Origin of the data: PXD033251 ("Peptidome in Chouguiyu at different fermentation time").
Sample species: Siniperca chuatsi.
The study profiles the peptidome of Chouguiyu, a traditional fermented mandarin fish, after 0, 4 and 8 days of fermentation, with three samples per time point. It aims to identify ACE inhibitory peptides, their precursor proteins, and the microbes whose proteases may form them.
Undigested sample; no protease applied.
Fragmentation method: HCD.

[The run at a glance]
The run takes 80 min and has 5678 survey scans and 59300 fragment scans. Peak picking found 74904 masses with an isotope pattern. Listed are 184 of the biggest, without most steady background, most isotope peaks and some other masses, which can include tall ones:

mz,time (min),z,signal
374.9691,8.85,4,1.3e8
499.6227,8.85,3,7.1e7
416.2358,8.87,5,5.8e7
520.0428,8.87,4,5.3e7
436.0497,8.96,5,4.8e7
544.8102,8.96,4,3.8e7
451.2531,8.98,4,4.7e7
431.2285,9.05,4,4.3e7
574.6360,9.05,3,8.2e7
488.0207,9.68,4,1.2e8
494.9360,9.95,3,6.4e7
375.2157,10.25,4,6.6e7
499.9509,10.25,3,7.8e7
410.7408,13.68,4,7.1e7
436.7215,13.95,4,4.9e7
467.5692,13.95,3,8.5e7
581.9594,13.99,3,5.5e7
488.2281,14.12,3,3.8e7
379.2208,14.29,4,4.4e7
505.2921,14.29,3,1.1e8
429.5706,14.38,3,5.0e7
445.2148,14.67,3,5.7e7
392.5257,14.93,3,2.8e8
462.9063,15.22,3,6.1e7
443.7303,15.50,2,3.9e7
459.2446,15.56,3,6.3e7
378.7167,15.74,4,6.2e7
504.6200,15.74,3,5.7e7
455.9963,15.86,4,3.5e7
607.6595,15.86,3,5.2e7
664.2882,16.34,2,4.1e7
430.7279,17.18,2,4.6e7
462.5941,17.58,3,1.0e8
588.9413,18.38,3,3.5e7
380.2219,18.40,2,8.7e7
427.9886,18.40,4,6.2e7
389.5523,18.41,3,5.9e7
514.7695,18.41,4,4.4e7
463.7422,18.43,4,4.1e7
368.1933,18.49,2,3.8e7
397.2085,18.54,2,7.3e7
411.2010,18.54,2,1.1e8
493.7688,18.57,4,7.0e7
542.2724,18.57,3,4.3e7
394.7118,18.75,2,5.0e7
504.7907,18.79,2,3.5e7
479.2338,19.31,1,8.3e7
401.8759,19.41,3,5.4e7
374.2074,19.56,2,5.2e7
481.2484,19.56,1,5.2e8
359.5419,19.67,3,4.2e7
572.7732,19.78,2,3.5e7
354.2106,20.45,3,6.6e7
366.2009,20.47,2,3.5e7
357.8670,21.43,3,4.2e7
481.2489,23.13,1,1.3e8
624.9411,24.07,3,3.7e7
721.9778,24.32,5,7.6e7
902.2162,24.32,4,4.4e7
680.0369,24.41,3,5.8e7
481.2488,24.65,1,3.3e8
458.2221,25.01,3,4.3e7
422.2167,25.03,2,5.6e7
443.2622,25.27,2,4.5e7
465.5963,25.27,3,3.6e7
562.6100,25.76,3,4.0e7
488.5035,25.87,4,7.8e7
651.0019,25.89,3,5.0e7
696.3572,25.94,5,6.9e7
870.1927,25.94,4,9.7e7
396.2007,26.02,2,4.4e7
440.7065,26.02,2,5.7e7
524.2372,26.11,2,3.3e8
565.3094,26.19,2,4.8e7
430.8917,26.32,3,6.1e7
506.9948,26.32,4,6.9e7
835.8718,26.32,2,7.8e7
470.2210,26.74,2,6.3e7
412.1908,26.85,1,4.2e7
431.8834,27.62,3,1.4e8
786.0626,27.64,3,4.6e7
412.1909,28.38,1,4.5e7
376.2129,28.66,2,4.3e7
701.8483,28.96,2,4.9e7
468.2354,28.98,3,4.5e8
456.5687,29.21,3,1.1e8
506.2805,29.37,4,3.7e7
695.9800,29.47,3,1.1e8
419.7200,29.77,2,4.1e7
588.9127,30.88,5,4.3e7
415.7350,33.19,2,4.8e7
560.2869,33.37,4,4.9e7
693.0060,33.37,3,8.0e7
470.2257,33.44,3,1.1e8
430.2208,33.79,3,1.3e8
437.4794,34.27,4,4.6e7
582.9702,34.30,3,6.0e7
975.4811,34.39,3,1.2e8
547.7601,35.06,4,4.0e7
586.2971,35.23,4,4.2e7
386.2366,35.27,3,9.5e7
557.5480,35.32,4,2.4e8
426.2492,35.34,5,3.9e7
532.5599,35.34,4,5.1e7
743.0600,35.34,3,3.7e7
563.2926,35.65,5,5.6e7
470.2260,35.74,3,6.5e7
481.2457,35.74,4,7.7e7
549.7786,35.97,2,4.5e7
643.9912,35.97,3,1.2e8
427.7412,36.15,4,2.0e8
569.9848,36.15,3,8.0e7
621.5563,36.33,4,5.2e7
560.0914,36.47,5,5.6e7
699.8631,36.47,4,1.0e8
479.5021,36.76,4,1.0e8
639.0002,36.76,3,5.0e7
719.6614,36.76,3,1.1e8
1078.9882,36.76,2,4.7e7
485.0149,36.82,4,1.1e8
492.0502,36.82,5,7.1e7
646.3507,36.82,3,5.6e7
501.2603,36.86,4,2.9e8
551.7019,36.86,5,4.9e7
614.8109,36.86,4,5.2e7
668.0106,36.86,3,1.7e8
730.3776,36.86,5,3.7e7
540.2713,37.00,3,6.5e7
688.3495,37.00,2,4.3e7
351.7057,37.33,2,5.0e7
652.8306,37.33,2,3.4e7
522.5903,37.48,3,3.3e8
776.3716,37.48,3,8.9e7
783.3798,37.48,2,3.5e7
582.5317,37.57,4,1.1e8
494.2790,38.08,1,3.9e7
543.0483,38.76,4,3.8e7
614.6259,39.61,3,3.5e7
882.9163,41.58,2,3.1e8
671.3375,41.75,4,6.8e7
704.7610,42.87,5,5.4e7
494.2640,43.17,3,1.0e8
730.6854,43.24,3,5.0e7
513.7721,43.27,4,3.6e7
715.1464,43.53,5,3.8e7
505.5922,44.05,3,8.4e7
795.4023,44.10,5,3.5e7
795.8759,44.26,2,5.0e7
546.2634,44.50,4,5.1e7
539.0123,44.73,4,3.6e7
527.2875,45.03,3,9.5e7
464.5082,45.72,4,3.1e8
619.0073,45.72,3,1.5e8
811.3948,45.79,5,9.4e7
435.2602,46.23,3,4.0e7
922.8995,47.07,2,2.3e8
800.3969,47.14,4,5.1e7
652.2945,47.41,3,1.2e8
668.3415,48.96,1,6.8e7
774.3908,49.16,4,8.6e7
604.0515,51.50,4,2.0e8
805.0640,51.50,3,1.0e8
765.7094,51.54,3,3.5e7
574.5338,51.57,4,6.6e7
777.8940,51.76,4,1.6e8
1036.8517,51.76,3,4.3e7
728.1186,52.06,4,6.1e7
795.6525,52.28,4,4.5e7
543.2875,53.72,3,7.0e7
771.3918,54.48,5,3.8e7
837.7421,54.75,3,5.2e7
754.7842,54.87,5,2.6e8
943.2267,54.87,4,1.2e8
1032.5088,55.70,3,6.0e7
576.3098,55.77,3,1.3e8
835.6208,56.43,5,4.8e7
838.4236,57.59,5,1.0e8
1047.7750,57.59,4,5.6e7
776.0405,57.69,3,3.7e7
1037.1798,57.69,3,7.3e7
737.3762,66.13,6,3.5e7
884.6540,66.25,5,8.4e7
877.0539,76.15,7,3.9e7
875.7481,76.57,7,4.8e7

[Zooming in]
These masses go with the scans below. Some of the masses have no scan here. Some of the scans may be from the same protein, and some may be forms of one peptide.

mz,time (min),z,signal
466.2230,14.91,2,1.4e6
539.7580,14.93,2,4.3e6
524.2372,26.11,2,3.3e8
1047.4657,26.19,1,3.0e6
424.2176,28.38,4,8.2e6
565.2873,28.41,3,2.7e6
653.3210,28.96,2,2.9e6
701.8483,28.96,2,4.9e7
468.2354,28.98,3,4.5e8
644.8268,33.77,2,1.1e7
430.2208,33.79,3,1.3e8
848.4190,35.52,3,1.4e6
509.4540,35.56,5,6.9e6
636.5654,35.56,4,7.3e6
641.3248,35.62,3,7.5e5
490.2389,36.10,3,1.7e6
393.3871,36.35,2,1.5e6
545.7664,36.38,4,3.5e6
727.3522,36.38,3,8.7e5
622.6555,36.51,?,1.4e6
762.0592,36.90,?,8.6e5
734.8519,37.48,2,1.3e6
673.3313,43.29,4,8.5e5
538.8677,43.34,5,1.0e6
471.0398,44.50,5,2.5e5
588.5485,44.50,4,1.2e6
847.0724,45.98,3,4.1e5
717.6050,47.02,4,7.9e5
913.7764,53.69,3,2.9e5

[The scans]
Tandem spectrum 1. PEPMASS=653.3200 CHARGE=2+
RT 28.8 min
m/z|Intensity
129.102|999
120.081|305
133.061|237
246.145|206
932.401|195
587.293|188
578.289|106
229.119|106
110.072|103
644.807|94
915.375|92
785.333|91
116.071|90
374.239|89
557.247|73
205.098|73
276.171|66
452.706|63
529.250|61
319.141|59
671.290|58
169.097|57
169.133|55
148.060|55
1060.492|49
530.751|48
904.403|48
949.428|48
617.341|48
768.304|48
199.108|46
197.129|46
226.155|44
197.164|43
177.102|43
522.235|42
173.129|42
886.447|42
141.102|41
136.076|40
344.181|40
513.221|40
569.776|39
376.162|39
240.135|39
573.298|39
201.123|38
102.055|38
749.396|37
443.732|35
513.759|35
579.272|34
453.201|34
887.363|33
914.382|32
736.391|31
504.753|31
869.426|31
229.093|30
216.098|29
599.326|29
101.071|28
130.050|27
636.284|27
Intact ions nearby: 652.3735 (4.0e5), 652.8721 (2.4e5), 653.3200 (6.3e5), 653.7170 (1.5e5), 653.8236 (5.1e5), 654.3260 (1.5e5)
Putative peptide: FGNTHNNFKLN, probability 99%
Source protein: creatine kinase (C7ASM1, Siniperca chuatsi)
Peak identities: {"imm(F)": 120.08, "y1": 133.06, "y2": 246.15, "b8": 932.40, "b10++": 587.29, "b10-H2O++": 578.29, "y2-NH3": 229.12, "imm(H)": 110.07, "parent-NH3++": 644.81, "b8-NH3": 915.38, "b7": 785.33, "y3": 374.24, "b5": 557.25, "b2": 205.10, "internal FK": 276.17, "a5": 529.25, "b3": 319.14, "b6": 671.29, "b9": 1060.49, "b9++": 530.75, "a8": 904.40, "b7-NH3": 768.30, "a2": 177.10, "b9-NH3++": 522.24, "y7": 886.45, "internal HNNF": 513.22, "internal NNF": 376.16, "y6": 749.40, "y7++": 443.73, "b8-H2O": 914.38, "y7-NH3": 869.43, "internal NN": 229.09, "internal NT": 216.10}

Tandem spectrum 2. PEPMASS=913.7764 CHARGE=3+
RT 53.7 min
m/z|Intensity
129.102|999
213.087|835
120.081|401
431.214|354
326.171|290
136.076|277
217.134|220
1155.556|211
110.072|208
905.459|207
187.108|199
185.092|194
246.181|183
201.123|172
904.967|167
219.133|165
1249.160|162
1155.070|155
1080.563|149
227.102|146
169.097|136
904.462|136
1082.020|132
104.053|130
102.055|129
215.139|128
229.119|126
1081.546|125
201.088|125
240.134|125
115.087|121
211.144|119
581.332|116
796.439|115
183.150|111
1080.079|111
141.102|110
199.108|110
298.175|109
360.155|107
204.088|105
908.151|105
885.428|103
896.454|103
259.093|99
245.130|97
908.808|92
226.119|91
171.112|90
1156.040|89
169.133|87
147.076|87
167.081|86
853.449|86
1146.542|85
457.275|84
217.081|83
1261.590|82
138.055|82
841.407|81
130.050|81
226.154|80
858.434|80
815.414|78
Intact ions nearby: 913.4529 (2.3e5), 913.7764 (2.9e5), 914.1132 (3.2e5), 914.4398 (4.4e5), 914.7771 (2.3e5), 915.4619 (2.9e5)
Putative peptide: PFGNTHNNFKLNYKVEEEFPDLS, probability 60%
Source protein: creatine kinase (C7ASM1, Siniperca chuatsi), if the peptide is right
Peak identities: {"imm(F)": 120.08, "y4": 431.21, "internal PDL": 326.17, "imm(Y)": 136.08, "a2": 217.13, "imm(H)": 110.07, "y2-H2O": 201.12, "y2": 219.13, "b19++": 1155.07, "imm(E)": 102.06, "internal FPD": 360.16, "b2": 245.13, "b19-NH3++": 1146.54}

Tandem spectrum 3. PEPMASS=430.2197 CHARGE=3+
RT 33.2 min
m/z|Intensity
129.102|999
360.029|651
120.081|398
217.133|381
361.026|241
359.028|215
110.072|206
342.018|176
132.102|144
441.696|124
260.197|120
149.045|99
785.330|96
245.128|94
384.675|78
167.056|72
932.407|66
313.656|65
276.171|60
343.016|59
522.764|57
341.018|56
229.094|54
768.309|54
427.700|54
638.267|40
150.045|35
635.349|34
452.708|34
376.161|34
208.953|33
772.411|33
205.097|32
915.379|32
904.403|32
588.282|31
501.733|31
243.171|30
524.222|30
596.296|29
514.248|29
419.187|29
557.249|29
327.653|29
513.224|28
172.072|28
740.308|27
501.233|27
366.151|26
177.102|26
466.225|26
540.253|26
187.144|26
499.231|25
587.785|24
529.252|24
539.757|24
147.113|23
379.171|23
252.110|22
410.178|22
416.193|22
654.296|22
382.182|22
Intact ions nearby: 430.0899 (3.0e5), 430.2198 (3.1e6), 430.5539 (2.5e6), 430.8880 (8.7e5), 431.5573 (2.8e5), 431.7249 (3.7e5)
Putative peptide: PFGNTHNNFKL, probability 99%
Source protein: creatine kinase (C7ASM1, Siniperca chuatsi)
Peak identities: {"imm(F)": 120.08, "a2": 217.13, "imm(H)": 110.07, "y1": 132.10, "b8++": 441.70, "y2": 260.20, "b2": 245.13, "b7++": 384.68, "y9++": 522.76, "y5": 635.35, "b7-NH3++": 376.16, "y6": 772.41, "y10-NH3++ iso1": 588.28, "y2-NH3": 243.17, "y10++": 596.30, "y9-NH3++": 514.25, "b6++": 327.65, "internal HNNF": 513.22, "internal HNN": 366.15, "b5-H2O": 499.23, "y10-NH3++": 587.79, "internal GNTH": 410.18, "b4": 416.19, "b6": 654.30}

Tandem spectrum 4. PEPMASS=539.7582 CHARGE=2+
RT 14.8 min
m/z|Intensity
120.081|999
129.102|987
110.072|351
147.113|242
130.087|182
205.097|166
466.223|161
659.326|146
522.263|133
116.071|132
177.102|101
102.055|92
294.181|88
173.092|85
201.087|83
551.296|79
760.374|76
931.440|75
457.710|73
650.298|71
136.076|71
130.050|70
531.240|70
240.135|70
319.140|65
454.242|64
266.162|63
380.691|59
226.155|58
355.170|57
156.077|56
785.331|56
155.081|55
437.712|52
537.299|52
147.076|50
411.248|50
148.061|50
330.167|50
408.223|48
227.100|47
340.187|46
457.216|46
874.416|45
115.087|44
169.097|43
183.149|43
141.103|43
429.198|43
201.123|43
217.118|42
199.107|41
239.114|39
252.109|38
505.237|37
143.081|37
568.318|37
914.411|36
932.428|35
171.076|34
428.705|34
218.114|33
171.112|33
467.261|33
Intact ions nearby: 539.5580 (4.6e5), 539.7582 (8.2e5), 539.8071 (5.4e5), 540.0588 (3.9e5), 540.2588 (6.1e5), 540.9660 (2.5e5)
Compared with scan 1, the neutral mass is about 227.12 Da lighter. The peaks in common include that scan's b2, b3 and b7. Shifted by that mass, divided by the ion's charge: that scan's y3 to 147.11 (y1 here), y6 to 522.26 (y4 here), y7 to 659.33 (y5 here), y7++ to 330.17 (y5++ here).
Putative peptide: FGNTHNNFK, probability 99%
Source protein: creatine kinase (C7ASM1, Siniperca chuatsi)
Peak identities: {"imm(F)": 120.08, "y1-H2O": 129.10, "imm(H)": 110.07, "y1": 147.11, "y1-NH3": 130.09, "b2": 205.10, "y8++": 466.22, "y5": 659.33, "y4": 522.26, "a2": 177.10, "y2": 294.18, "y6": 760.37, "y8": 931.44, "y8-NH3++": 457.71, "parent-NH3++": 531.24, "b3": 319.14, "y6++": 380.69, "b7": 785.33, "y7++": 437.71, "y5++": 330.17, "y3": 408.22, "y8-H2O++": 457.22, "y7": 874.42, "y7-NH3++": 429.20, "internal TH": 239.11, "internal HN": 252.11, "y4-NH3": 505.24, "y8-NH3": 914.41, "y7-H2O++": 428.71}

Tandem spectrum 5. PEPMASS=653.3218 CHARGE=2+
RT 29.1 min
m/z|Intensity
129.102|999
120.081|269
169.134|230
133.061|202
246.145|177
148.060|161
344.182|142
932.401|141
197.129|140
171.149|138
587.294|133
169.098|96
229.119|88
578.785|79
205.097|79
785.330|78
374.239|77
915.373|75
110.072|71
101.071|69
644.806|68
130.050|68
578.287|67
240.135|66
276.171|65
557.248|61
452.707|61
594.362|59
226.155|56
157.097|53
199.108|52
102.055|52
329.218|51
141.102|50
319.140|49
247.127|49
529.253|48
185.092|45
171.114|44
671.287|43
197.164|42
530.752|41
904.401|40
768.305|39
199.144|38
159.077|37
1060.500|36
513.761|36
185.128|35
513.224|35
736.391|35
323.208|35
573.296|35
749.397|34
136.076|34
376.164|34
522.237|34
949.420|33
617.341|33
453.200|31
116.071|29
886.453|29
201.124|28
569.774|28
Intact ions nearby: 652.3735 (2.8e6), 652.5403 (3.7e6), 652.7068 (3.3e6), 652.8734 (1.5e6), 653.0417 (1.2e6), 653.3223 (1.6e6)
Same precursor as scan 1 and at about the same time. The peaks in common include that scan's b9, b9++, b10++, y1, y2, y3, y6 and y7.
Putative peptide: FGNTHNNFKLN, probability 99%
Source protein: creatine kinase (C7ASM1, Siniperca chuatsi)
Peak identities: {"imm(F)": 120.08, "y1": 133.06, "y2": 246.15, "b8": 932.40, "b10++": 587.29, "y2-NH3": 229.12, "b10-NH3++": 578.79, "b2": 205.10, "b7": 785.33, "y3": 374.24, "b8-NH3": 915.37, "imm(H)": 110.07, "parent-NH3++": 644.81, "b10-H2O++": 578.29, "b5": 557.25, "b3": 319.14, "a5": 529.25, "b6": 671.29, "b9++": 530.75, "a8": 904.40, "b7-NH3": 768.31, "b9": 1060.50, "internal HNNF": 513.22, "y6": 749.40, "internal NNF": 376.16, "b9-NH3++": 522.24, "y7": 886.45}

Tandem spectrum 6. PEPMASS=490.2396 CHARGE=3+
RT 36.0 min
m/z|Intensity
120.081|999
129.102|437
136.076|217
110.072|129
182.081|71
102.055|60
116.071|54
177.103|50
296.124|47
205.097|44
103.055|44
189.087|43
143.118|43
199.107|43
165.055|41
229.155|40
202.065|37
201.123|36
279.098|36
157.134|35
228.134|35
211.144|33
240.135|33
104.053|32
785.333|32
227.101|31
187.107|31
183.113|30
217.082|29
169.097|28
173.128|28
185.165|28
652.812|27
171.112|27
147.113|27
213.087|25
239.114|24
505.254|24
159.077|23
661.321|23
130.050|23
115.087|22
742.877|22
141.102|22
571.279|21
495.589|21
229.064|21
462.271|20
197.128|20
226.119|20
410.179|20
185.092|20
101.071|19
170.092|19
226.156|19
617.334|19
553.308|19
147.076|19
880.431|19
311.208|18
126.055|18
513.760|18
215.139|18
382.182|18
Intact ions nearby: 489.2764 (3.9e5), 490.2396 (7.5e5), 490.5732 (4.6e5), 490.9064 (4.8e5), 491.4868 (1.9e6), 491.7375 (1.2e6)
Relative to scan 5, this peptide measures about 163.07 Da heavier. Recurring here: that scan's b2 and b7. Shifted by that mass: that scan's y1 to 296.12 (y2 here).
Putative peptide: FGNTHNNFKLNY, probability 90%
Source protein: creatine kinase (C7ASM1, Siniperca chuatsi)
Peak identities: {"imm(F)": 120.08, "imm(Y)": 136.08, "imm(H)": 110.07, "y1": 182.08, "a2": 177.10, "y2": 296.12, "b2": 205.10, "y2-NH3": 279.10, "internal LN": 228.13, "b7": 785.33, "y11-NH3++": 652.81, "internal TH": 239.11, "y11++": 661.32, "internal GNTH": 410.18}

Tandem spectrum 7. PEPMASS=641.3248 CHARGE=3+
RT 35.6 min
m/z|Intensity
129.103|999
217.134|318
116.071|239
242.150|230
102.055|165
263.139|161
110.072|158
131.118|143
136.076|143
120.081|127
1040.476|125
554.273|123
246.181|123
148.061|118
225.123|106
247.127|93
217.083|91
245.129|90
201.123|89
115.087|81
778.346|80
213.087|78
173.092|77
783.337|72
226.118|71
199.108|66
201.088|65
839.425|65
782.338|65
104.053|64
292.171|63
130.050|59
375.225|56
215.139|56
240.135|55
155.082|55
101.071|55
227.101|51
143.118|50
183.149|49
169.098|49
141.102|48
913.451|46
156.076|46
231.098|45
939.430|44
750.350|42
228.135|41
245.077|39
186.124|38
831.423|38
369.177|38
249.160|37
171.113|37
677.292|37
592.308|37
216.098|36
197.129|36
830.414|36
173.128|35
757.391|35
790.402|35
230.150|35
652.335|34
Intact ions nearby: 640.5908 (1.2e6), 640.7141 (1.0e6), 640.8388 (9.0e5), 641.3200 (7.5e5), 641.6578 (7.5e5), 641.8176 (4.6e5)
Putative peptide: PFGNTHNNFKLNYKVE, probability 90%
Source protein: creatine kinase (C7ASM1, Siniperca chuatsi)
Peak identities: {"a2": 217.13, "imm(E)": 102.06, "imm(H)": 110.07, "imm(Y)": 136.08, "imm(F)": 120.08, "y1": 148.06, "y2": 247.13, "b2": 245.13, "y14++": 839.43, "y1-H2O": 130.05, "y3": 375.23, "y14-H2O++": 830.41, "y5": 652.34}

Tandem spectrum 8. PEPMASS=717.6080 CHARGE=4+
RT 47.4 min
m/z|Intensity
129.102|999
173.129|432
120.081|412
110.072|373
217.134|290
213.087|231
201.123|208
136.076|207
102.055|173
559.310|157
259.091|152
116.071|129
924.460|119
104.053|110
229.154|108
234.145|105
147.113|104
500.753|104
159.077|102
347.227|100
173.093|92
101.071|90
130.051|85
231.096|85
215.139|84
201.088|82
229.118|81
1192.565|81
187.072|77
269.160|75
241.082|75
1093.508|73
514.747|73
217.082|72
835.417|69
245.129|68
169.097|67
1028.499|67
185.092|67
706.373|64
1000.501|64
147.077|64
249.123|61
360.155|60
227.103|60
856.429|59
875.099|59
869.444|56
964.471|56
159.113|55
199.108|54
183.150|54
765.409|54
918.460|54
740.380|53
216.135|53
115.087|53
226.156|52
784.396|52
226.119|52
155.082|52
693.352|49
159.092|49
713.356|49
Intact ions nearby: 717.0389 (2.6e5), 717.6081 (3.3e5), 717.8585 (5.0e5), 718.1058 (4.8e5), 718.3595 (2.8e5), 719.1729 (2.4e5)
Relative to scan 7, the neutral mass is about 945.45 Da heavier. Shared peaks include scan 7's b2. Shifted by that mass: that scan's y1 to 1093.51 (y9 here), y2 to 1192.57 (y10 here).
Putative peptide: PFGNTHNNFKLNYKVEEEFPDLSK, probability 90%
Source protein: creatine kinase (C7ASM1, Siniperca chuatsi)
Peak identities: {"y1-H2O": 129.10, "imm(F)": 120.08, "imm(H)": 110.07, "a2": 217.13, "imm(Y)": 136.08, "imm(E)": 102.06, "y5": 559.31, "y2": 234.15, "y1": 147.11, "y3": 347.23, "y10": 1192.57, "y9": 1093.51, "y7": 835.42, "b2": 245.13, "y6": 706.37, "internal FPD": 360.16, "y22+++": 875.10, "y8": 964.47, "y2-H2O": 216.14, "y19+++": 784.40, "parent-NH3++++": 713.36}

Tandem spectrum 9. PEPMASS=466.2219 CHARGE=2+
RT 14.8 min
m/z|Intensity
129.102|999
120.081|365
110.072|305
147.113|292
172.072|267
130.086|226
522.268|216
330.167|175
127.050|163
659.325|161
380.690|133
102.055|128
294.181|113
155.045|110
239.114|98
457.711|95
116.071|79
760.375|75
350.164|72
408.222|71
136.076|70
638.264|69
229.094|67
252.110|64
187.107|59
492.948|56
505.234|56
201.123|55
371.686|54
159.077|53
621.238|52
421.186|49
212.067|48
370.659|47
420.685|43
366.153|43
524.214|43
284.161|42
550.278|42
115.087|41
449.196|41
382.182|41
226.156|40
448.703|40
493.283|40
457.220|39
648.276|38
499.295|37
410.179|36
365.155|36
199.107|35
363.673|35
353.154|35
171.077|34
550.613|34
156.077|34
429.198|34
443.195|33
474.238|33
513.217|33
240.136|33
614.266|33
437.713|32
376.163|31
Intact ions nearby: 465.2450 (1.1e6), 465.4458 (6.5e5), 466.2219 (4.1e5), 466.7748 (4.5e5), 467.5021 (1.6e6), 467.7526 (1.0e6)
Relative to scan 4, the neutral mass is about 147.07 Da lighter. Recurring here: that scan's y2, y3, y4, y5, y5++, y6, y6++ and y7++. Moved by the same mass: that scan's b3 to 172.07 (b2 here), b7 to 638.26 (b6 here).
Putative peptide: GNTHNNFK, probability 99%
Source protein: creatine kinase (C7ASM1, Siniperca chuatsi)
Peak identities: {"y1-H2O": 129.10, "imm(F)": 120.08, "imm(H)": 110.07, "y1": 147.11, "b2": 172.07, "y1-NH3": 130.09, "y4": 522.27, "y5++": 330.17, "y5": 659.33, "y6++": 380.69, "y2": 294.18, "b2-NH3": 155.05, "internal TH": 239.11, "parent-NH3++": 457.71, "y6": 760.38, "y3": 408.22, "b6": 638.26, "internal NN": 229.09, "internal HN": 252.11, "y6-H2O++": 371.69, "b6-NH3": 621.24, "internal HNN": 366.15, "a4": 382.18, "parent-H2O++": 457.22, "b4": 410.18, "internal NTH": 353.15, "y7-NH3++": 429.20, "internal HNNF": 513.22, "y7++": 437.71, "internal NNF": 376.16}

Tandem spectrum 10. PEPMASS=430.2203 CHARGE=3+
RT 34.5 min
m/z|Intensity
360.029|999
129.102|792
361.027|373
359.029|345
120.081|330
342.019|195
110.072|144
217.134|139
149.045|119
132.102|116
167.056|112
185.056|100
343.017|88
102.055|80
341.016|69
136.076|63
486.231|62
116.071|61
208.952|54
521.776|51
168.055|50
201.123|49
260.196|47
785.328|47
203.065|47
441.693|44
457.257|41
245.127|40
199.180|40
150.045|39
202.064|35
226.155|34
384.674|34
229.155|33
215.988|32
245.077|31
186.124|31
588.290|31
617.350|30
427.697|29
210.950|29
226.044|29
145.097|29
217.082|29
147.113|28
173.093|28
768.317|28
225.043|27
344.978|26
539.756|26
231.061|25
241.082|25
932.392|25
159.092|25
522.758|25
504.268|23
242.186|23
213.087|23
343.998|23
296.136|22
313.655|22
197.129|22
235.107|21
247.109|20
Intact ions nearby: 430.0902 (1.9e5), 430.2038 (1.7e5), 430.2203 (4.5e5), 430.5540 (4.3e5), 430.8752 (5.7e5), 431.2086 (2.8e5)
Same precursor as scan 3. Shared peaks include scan 3's b2, b7++, b8++, y1, y2 and y9++.
Putative peptide: PFGNTHNNFKL, probability 95%
Source protein: creatine kinase (C7ASM1, Siniperca chuatsi)
Peak identities: {"imm(F)": 120.08, "imm(H)": 110.07, "a2": 217.13, "y1": 132.10, "y2": 260.20, "b8++": 441.69, "b2": 245.13, "b7++": 384.67, "y9++": 522.76, "y2-H2O": 242.19}

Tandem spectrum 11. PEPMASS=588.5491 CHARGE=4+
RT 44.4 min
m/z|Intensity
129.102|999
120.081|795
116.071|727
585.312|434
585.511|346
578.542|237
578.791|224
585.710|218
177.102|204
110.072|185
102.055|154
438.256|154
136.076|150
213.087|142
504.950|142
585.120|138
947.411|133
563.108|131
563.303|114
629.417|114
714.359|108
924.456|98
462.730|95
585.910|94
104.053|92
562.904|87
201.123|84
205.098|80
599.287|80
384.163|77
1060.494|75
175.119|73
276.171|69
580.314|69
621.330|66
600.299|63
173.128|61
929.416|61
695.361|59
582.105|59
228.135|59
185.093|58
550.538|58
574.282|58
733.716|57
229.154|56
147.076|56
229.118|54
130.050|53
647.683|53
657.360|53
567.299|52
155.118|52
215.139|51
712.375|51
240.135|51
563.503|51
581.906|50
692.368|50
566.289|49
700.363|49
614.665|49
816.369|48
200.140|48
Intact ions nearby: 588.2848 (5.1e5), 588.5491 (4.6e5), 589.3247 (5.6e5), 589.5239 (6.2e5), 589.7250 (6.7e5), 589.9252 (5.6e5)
Putative peptide: FKLNYKVEEEFPDLSKHNN, probability 90%
Source protein: creatine kinase (C7ASM1, Siniperca chuatsi)
Peak identities: {"imm(F)": 120.08, "imm(H)": 110.07, "imm(E)": 102.06, "b7-H2O++": 438.26, "imm(Y)": 136.08, "b11++": 714.36, "y8": 924.46, "y8++": 462.73, "y5": 599.29, "y3": 384.16, "b2": 276.17, "b9-H2O++": 567.30, "y6": 712.38}

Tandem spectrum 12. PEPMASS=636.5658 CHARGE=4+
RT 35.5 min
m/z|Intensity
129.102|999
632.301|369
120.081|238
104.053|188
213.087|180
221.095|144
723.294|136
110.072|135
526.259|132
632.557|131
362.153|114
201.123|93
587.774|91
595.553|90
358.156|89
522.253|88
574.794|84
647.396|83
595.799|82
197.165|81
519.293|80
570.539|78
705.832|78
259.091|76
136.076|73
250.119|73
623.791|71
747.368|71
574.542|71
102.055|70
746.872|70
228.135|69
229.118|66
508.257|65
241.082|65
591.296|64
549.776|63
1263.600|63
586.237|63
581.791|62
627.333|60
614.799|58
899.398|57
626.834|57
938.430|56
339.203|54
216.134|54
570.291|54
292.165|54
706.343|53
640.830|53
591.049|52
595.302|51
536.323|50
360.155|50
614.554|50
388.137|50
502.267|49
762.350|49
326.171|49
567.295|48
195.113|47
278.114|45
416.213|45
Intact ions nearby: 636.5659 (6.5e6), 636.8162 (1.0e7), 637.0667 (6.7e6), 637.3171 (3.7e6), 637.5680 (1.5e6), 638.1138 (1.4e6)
Putative peptide: KLNYKVEEEFPDLSKHNNHMA, probability 99%
Source protein: creatine kinase (C7ASM1, Siniperca chuatsi)
Peak identities: {"y11++": 632.30, "imm(F)": 120.08, "imm(M)": 104.05, "y2": 221.10, "y6": 723.29, "imm(H)": 110.07, "y9++": 526.26, "y6++": 362.15, "y3": 358.16, "b5": 647.40, "b4": 519.29, "y12++": 705.83, "imm(Y)": 136.08, "y11-NH3++": 623.79, "b12++ iso1": 747.37, "imm(E)": 102.06, "b12++": 746.87, "y11": 1263.60, "y5": 586.24, "y15++": 899.40, "y8": 938.43, "b3-NH3": 339.20, "b10++": 640.83, "internal FPD": 360.16, "internal EEE": 388.14, "b4-NH3": 502.27, "internal PDL": 326.17, "b9++": 567.30}

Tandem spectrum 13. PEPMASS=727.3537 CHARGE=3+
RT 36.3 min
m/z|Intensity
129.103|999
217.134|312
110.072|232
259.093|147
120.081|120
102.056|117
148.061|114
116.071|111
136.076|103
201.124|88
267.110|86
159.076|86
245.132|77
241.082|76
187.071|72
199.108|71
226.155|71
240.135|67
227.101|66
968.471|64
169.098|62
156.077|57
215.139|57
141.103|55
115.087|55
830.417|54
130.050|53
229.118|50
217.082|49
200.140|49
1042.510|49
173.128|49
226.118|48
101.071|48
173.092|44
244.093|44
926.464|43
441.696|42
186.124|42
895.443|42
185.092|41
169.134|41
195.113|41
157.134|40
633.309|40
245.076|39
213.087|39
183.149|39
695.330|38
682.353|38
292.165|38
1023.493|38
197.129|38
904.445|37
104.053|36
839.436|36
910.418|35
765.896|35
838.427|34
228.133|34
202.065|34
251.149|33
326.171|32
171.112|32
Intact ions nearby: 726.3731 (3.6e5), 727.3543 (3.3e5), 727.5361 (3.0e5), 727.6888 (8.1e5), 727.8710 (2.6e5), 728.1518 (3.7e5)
Compared with scan 7, the neutral mass is about 258.09 Da heavier. The peaks in common include scan 7's b2 and y1. Moved by the same mass, divided by the ion's charge: scan 7's y3 to 633.31 (y5 here), y5 to 910.42 (y7 here), y14++ to 968.47 (y16++ here).
Putative peptide: PFGNTHNNFKLNYKVEEE, probability 90%
Source protein: creatine kinase (C7ASM1, Siniperca chuatsi)
Peak identities: {"a2": 217.13, "imm(H)": 110.07, "y2-H2O": 259.09, "imm(F)": 120.08, "imm(E)": 102.06, "y1": 148.06, "imm(Y)": 136.08, "b2": 245.13, "y16++": 968.47, "y1-H2O": 130.05, "b8++": 441.70, "y5": 633.31, "y8": 1023.49, "y7": 910.42, "b14++": 838.43}

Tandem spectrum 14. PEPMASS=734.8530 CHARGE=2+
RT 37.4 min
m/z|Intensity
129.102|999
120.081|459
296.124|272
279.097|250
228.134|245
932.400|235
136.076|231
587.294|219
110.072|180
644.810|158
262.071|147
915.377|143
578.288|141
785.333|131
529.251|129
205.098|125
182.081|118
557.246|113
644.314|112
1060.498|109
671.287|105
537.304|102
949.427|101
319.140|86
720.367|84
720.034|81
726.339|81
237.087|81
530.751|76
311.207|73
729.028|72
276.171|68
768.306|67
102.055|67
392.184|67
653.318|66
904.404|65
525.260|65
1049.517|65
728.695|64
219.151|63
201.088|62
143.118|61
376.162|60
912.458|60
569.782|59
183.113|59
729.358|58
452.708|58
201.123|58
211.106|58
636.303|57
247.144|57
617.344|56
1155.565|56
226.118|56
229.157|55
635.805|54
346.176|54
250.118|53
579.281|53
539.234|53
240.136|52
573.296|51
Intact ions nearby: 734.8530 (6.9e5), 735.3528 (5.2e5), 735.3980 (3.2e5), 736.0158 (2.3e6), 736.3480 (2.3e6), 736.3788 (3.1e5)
The same neutral mass as scan 6, at another charge. Recurring here: scan 6's b2, b7, y1 and y2.
Putative peptide: FGNTHNNFKLNY, probability 99%
Source protein: creatine kinase (C7ASM1, Siniperca chuatsi)
Peak identities: {"imm(F)": 120.08, "y2": 296.12, "y2-NH3": 279.10, "internal LN": 228.13, "b8": 932.40, "imm(Y)": 136.08, "b10++": 587.29, "imm(H)": 110.07, "b11++ iso1": 644.81, "b8-NH3": 915.38, "b10-H2O++": 578.29, "b7": 785.33, "a5": 529.25, "b2": 205.10, "y1": 182.08, "b5": 557.25, "b11++": 644.31, "b9": 1060.50, "b6": 671.29, "y4": 537.30, "b3": 319.14, "parent-NH3++": 726.34, "b9++": 530.75, "internal FK": 276.17, "b7-NH3": 768.31, "y3-NH3": 392.18, "a8": 904.40, "y8++": 525.26, "y8": 1049.52, "internal NNF": 376.16, "y7": 912.46, "b11-NH3++ iso1": 636.30, "b10-H2O": 1155.57, "b11-NH3++": 635.81, "b5-H2O": 539.23}

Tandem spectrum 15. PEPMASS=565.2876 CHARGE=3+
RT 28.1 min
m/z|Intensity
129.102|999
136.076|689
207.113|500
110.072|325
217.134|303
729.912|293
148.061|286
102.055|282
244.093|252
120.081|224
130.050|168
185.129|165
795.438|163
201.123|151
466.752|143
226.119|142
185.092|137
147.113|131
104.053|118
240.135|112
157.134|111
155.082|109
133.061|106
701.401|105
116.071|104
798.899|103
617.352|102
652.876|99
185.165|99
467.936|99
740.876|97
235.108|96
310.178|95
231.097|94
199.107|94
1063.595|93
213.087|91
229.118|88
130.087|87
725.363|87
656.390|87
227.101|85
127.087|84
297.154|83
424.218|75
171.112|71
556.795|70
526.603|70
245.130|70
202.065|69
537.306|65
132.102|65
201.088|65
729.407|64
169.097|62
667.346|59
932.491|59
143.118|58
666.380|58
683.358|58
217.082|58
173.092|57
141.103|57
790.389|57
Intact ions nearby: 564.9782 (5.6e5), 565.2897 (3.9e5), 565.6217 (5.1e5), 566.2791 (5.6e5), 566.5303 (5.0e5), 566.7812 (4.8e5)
Against scan 7, the neutral mass is about 228.11 Da lighter. Recurring here: that scan's b2. Moved by the same mass, divided by the ion's charge: scan 7's y3 to 147.11 (y1 here), y5 to 424.22 (y3 here), y14++ to 725.36 (y12++ here).
Putative peptide: PFGNTHNNFKLNYK, probability 90%
Source protein: creatine kinase (C7ASM1, Siniperca chuatsi)
Peak identities: {"y1-H2O": 129.10, "imm(Y)": 136.08, "imm(H)": 110.07, "a2": 217.13, "imm(F)": 120.08, "y6-NH3": 795.44, "y1": 147.11, "y13++": 798.90, "y2": 310.18, "y1-NH3": 130.09, "y12++": 725.36, "y3": 424.22, "b2": 245.13, "y4": 537.31, "y13-NH3++": 790.39}

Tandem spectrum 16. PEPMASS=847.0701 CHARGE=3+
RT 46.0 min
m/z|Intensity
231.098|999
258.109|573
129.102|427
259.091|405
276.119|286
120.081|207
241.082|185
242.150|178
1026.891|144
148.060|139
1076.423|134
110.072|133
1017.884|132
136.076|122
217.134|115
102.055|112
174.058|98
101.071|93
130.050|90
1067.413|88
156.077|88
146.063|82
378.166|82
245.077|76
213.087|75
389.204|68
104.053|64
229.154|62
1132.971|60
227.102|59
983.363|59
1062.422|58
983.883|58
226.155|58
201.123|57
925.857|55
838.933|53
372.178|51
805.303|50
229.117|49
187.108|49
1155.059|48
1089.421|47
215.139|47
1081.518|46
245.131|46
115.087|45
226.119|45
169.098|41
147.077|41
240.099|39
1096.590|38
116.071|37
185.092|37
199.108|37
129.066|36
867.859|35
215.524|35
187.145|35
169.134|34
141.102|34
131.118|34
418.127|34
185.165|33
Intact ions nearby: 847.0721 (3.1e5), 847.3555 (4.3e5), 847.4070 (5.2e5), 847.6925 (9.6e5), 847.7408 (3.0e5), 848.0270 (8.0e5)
Relative to scan 8, this peptide measures about 328.21 Da lighter. Shared peaks include scan 8's b2. Shifted by that mass: scan 8's y5 to 231.10 (y2 here), y6 to 378.17 (y3 here).
Putative peptide: PFGNTHNNFKLNYKVEEEFPD, probability 60%
Source protein: creatine kinase (C7ASM1, Siniperca chuatsi), if the peptide is right
Peak identities: {"y2": 231.10, "imm(F)": 120.08, "imm(H)": 110.07, "imm(Y)": 136.08, "a2": 217.13, "imm(E)": 102.06, "y3": 378.17, "y2-H2O": 213.09, "b19++": 1155.06, "b18++": 1081.52, "b2": 245.13}

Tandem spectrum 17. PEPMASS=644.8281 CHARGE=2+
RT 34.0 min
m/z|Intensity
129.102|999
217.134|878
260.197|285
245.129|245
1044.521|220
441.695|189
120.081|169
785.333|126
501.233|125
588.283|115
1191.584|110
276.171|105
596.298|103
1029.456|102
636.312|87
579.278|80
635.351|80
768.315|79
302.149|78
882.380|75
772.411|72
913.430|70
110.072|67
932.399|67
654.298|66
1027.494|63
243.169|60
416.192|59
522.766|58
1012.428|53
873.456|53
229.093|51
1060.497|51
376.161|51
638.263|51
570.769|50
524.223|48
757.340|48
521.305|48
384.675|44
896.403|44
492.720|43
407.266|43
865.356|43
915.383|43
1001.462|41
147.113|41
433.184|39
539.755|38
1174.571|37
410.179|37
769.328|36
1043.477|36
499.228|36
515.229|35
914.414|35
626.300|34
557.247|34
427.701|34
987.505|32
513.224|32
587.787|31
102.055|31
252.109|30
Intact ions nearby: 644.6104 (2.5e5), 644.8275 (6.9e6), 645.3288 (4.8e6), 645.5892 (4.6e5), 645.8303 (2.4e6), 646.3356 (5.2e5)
Same neutral mass as scan 10, in a different charge state. The peaks in common include scan 10's b2, b7++, b8++, y2 and y9++.
Putative peptide: PFGNTHNNFKL, probability 99%
Source protein: creatine kinase (C7ASM1, Siniperca chuatsi)
Peak identities: {"a2": 217.13, "y2": 260.20, "b2": 245.13, "y9": 1044.52, "b8++": 441.70, "imm(F)": 120.08, "y10": 1191.58, "internal FK": 276.17, "y10++": 596.30, "b9": 1029.46, "parent-NH3++": 636.31, "b10++": 579.28, "y5": 635.35, "b3": 302.15, "b8": 882.38, "y6": 772.41, "imm(H)": 110.07, "b6": 654.30, "y9-NH3": 1027.49, "y2-NH3": 243.17, "b4": 416.19, "y9++": 522.77, "b9-NH3": 1012.43, "y7": 873.46, "internal NN": 229.09, "b7-NH3++": 376.16, "b10-NH3++": 570.77, "y4": 521.31, "b7++": 384.68, "y3": 407.27, "b8-NH3": 865.36, "a9": 1001.46, "b8-NH3++": 433.18, "y10-NH3": 1174.57, "internal GNTH": 410.18, "b5-H2O": 499.23, "b9++": 515.23, "a6": 626.30, "y8": 987.51, "internal HNNF": 513.22, "y10-NH3++": 587.79, "internal HN": 252.11}

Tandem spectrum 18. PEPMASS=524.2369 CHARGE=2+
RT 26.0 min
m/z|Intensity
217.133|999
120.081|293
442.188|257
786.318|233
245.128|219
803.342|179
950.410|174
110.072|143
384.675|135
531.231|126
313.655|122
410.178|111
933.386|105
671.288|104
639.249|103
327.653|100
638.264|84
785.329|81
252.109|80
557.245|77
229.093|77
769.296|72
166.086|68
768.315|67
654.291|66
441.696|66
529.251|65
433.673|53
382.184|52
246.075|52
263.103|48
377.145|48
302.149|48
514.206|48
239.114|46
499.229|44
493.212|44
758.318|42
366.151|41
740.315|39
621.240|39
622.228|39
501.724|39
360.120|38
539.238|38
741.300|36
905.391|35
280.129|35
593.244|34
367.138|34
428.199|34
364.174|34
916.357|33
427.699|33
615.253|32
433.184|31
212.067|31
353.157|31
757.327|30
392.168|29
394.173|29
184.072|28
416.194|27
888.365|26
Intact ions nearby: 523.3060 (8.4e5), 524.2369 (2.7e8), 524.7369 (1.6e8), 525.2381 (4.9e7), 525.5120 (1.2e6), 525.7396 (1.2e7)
Compared with scan 3, this peptide measures about 241.18 Da lighter. The peaks in common include scan 3's b2, b4, b6++, b7++ and b8++. Moved by the same mass: that scan's y5 to 394.17 (y3 here), y6 to 531.23 (y4 here).
Putative peptide: PFGNTHNNF, probability 99%
Source protein: creatine kinase (C7ASM1, Siniperca chuatsi)
Peak identities: {"a2": 217.13, "imm(F)": 120.08, "y7-NH3": 786.32, "b2": 245.13, "y7": 803.34, "y8": 950.41, "imm(H)": 110.07, "b7++": 384.68, "y4": 531.23, "internal GNTH": 410.18, "y8-NH3": 933.39, "b6++": 327.65, "y7-H2O": 785.33, "internal HN": 252.11, "internal NN": 229.09, "y1": 166.09, "b8++": 441.70, "y2-NH3": 263.10, "y3-NH3": 377.15, "b3": 302.15, "y4-NH3": 514.21, "internal TH": 239.11, "b5-H2O": 499.23, "internal HNN": 366.15, "y2": 280.13, "y5-NH3": 615.25, "b8-NH3++": 433.18, "internal NTH": 353.16, "y3": 394.17, "b4": 416.19}

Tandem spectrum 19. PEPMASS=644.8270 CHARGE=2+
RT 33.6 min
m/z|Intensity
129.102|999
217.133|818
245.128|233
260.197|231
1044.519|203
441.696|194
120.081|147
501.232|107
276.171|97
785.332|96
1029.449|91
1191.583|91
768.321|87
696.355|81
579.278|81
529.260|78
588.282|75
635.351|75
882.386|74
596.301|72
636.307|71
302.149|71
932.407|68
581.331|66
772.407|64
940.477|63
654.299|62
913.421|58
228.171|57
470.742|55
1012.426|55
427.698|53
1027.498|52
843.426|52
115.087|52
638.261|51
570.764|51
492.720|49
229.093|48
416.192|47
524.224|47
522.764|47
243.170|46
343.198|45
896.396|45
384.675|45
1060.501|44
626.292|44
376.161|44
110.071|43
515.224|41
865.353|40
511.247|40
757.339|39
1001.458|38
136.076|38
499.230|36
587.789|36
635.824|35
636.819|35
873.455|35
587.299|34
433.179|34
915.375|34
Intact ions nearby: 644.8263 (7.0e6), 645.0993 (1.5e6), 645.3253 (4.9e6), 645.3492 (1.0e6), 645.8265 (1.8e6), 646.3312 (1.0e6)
Same neutral mass as scan 10, at another charge. Shared peaks include scan 10's b2, b7++, b8++, y2 and y9++.
Putative peptide: PFGNTHNNFKL, probability 99%
Source protein: creatine kinase (C7ASM1, Siniperca chuatsi)
Peak identities: {"a2": 217.13, "b2": 245.13, "y2": 260.20, "y9": 1044.52, "b8++": 441.70, "imm(F)": 120.08, "internal FK": 276.17, "b9": 1029.45, "y10": 1191.58, "b10++": 579.28, "y5": 635.35, "b8": 882.39, "y10++": 596.30, "parent-NH3++": 636.31, "b3": 302.15, "y6": 772.41, "b6": 654.30, "b9-NH3": 1012.43, "y9-NH3": 1027.50, "b10-NH3++": 570.76, "internal NN": 229.09, "b4": 416.19, "y9++": 522.76, "y2-NH3": 243.17, "b7++": 384.68, "b7-NH3++": 376.16, "imm(H)": 110.07, "b9++": 515.22, "b8-NH3": 865.35, "a9": 1001.46, "b5-H2O": 499.23, "y10-NH3++": 587.79, "parent-H2O++": 635.82, "y7": 873.46, "y10-H2O++": 587.30, "b8-NH3++": 433.18}

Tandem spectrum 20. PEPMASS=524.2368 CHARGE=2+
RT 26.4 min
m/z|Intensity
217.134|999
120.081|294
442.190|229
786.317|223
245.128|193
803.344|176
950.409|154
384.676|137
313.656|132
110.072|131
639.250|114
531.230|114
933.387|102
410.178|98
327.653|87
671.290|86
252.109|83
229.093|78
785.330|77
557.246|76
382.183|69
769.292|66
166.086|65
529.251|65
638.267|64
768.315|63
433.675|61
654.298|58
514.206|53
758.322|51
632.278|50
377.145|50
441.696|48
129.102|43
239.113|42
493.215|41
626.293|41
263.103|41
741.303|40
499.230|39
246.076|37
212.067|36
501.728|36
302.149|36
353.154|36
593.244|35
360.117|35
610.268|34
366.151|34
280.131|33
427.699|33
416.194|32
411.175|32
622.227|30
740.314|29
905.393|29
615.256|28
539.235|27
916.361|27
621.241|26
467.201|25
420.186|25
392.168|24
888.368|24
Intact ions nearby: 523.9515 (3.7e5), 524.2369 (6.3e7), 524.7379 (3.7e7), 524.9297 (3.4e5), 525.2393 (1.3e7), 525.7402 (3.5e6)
The same precursor as scan 18 and at about the same time. Recurring here: scan 18's b6++, b7++, b8++, y1, y2, y4, y7 and y8.
Putative peptide: PFGNTHNNF, probability 99%
Source protein: creatine kinase (C7ASM1, Siniperca chuatsi)
Peak identities: {"a2": 217.13, "imm(F)": 120.08, "y7-NH3": 786.32, "b2": 245.13, "y7": 803.34, "y8": 950.41, "b7++": 384.68, "imm(H)": 110.07, "y4": 531.23, "y8-NH3": 933.39, "internal GNTH": 410.18, "b6++": 327.65, "internal HN": 252.11, "internal NN": 229.09, "y7-H2O": 785.33, "y1": 166.09, "b6": 654.30, "y4-NH3": 514.21, "y5": 632.28, "y3-NH3": 377.15, "b8++": 441.70, "internal TH": 239.11, "y2-NH3": 263.10, "b5-H2O": 499.23, "b3": 302.15, "internal NTH": 353.15, "internal HNN": 366.15, "y2": 280.13, "b4": 416.19, "y5-NH3": 615.26, "y8-NH3++": 467.20, "internal FGNT": 420.19}

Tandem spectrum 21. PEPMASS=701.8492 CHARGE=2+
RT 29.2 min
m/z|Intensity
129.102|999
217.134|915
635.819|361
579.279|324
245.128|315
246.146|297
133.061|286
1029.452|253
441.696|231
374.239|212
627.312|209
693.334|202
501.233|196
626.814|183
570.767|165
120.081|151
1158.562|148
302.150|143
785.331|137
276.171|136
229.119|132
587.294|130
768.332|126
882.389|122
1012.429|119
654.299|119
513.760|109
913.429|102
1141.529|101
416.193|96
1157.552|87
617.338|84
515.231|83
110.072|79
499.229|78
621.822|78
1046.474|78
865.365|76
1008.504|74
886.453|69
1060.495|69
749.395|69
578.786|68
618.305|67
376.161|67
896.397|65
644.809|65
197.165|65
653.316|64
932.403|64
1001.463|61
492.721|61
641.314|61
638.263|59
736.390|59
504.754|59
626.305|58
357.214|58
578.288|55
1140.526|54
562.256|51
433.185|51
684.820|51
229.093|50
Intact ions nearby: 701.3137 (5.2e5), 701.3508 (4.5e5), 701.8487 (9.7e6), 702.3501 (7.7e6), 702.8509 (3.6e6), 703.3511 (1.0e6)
Relative to scan 5, this peptide measures about 97.05 Da heavier. Recurring here: scan 5's y1, y2, y3, y6 and y7. Shifted by that mass: scan 5's b2 to 302.15 (b3 here), b3 to 416.19 (b4 here), b5 to 654.30 (b6 here), b7 to 882.39 (b8 here), b8 to 1029.45 (b9 here).
Putative peptide: PFGNTHNNFKLN, probability 99%
Source protein: creatine kinase (C7ASM1, Siniperca chuatsi)
Peak identities: {"a2": 217.13, "b11++": 635.82, "b10++": 579.28, "b2": 245.13, "y2": 246.15, "y1": 133.06, "b9": 1029.45, "b8++": 441.70, "y3": 374.24, "b11-NH3++": 627.31, "parent-NH3++": 693.33, "b11-H2O++": 626.81, "b10-NH3++": 570.77, "imm(F)": 120.08, "y10": 1158.56, "b3": 302.15, "internal FK": 276.17, "y2-NH3": 229.12, "b8": 882.39, "b9-NH3": 1012.43, "b6": 654.30, "y10-NH3": 1141.53, "b4": 416.19, "b10": 1157.55, "b9++": 515.23, "imm(H)": 110.07, "b5-H2O": 499.23, "b8-NH3": 865.37, "y7": 886.45, "y6": 749.40, "b7-NH3++": 376.16, "y11-NH3++": 644.81, "y11++": 653.32, "a9": 1001.46, "a6": 626.31, "y3-NH3": 357.21, "b10-NH3": 1140.53, "b8-NH3++": 433.19, "internal NN": 229.09}

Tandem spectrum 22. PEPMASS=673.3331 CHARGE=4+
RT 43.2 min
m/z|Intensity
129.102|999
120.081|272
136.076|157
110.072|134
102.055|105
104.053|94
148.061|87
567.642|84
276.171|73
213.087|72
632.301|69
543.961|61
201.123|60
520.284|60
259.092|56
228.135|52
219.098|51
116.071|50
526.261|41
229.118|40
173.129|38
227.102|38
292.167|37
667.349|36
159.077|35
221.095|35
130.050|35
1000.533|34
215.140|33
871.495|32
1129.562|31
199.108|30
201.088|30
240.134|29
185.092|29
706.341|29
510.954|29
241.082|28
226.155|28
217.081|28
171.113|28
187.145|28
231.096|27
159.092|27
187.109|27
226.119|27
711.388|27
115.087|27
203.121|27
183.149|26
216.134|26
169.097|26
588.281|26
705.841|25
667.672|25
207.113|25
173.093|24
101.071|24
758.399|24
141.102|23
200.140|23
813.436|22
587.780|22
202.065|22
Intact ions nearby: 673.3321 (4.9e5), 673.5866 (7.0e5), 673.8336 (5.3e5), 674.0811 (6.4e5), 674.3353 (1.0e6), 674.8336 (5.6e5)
Against scan 12, the neutral mass is about 147.07 Da heavier. Shared peaks include that scan's y2, y9++, y11++ and y12++.
Putative peptide: FKLNYKVEEEFPDLSKHNNHMA, probability 60%
Source protein: creatine kinase (C7ASM1, Siniperca chuatsi), if the peptide is right
Peak identities: {"imm(F)": 120.08, "imm(Y)": 136.08, "imm(H)": 110.07, "imm(E)": 102.06, "imm(M)": 104.05, "b2": 276.17, "y11++": 632.30, "y9++": 526.26, "y2": 221.10, "y12++ iso1": 706.34, "y12++": 705.84}

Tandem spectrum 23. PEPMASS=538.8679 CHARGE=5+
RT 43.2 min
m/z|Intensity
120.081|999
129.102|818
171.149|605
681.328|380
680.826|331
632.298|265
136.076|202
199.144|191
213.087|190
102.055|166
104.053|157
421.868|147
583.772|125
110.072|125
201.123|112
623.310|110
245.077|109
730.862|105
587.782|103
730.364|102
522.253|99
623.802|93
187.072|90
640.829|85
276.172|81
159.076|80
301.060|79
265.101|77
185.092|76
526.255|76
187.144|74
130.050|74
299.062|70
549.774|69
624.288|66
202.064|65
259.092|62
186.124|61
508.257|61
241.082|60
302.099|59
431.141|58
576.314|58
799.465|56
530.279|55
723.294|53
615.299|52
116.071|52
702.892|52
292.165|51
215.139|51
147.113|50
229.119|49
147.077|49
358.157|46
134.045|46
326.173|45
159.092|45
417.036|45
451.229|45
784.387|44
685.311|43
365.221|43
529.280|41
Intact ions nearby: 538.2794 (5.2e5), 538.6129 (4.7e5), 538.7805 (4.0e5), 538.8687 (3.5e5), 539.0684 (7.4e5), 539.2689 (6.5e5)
Compared with scan 12, this peptide measures about 147.07 Da heavier. Shared peaks include scan 12's y3, y6, y9++ and y11++. Shifted by that mass, divided by the ion's charge: scan 12's b9++ to 640.83 (b10++ here).
Putative peptide: FKLNYKVEEEFPDLSKHNNHMA, probability 90%
Source protein: creatine kinase (C7ASM1, Siniperca chuatsi)
Peak identities: {"imm(F)": 120.08, "y11++": 632.30, "imm(Y)": 136.08, "imm(E)": 102.06, "imm(M)": 104.05, "y11+++": 421.87, "y10++": 583.77, "imm(H)": 110.07, "b10++": 640.83, "b2": 276.17, "y9++": 526.26, "b3-H2O++": 186.12, "b9++": 576.31, "y6": 723.29, "y3": 358.16, "internal PDL": 326.17}

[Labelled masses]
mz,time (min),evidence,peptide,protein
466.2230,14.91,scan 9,GNTHNNFK,creatine kinase (C7ASM1)
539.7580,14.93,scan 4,FGNTHNNFK,creatine kinase (C7ASM1)
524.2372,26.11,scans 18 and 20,PFGNTHNNF,creatine kinase (C7ASM1)
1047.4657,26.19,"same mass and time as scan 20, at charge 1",PFGNTHNNF,creatine kinase (C7ASM1)
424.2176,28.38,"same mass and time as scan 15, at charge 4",PFGNTHNNFKLNYK,creatine kinase (C7ASM1)
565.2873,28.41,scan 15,PFGNTHNNFKLNYK,creatine kinase (C7ASM1)
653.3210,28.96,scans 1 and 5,FGNTHNNFKLN,creatine kinase (C7ASM1)
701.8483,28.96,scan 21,PFGNTHNNFKLN,creatine kinase (C7ASM1)
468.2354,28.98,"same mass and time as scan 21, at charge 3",PFGNTHNNFKLN,creatine kinase (C7ASM1)
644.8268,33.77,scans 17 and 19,PFGNTHNNFKL,creatine kinase (C7ASM1)
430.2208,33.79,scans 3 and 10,PFGNTHNNFKL,creatine kinase (C7ASM1)
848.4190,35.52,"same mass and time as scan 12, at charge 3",KLNYKVEEEFPDLSKHNNHMA,creatine kinase (C7ASM1)
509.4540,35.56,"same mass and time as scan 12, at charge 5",KLNYKVEEEFPDLSKHNNHMA,creatine kinase (C7ASM1)
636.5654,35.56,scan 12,KLNYKVEEEFPDLSKHNNHMA,creatine kinase (C7ASM1)
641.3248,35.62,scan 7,PFGNTHNNFKLNYKVE,creatine kinase (C7ASM1)
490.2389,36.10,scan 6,FGNTHNNFKLNY,creatine kinase (C7ASM1)
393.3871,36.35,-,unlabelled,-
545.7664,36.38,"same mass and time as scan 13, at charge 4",PFGNTHNNFKLNYKVEEE,creatine kinase (C7ASM1)
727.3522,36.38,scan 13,PFGNTHNNFKLNYKVEEE,creatine kinase (C7ASM1)
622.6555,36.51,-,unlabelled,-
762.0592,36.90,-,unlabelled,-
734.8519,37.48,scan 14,FGNTHNNFKLNY,creatine kinase (C7ASM1)
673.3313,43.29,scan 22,FKLNYKVEEEFPDLSKHNNHMA (uncertain),"creatine kinase (C7ASM1), if the peptide is right"
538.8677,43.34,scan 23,FKLNYKVEEEFPDLSKHNNHMA,creatine kinase (C7ASM1)
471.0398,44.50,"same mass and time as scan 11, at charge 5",FKLNYKVEEEFPDLSKHNN,creatine kinase (C7ASM1)
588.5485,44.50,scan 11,FKLNYKVEEEFPDLSKHNN,creatine kinase (C7ASM1)
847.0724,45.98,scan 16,PFGNTHNNFKLNYKVEEEFPD (uncertain),"creatine kinase (C7ASM1), if the peptide is right"
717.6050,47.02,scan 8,PFGNTHNNFKLNYKVEEEFPDLSK,creatine kinase (C7ASM1)
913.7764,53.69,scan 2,PFGNTHNNFKLNYKVEEEFPDLS (uncertain),"creatine kinase (C7ASM1), if the peptide is right"

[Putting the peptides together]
- Scans 1, 3, 4, 5, 6, 7, 8, 9, 10, 11, 12, 13, 14, 15, 17, 18, 19, 20, 21 and 23: 14 peptides of creatine kinase (C7ASM1, Siniperca chuatsi). These scans cover residues 2-31 of its 381 residues. Scans 2, 16 and 22 may belong here too.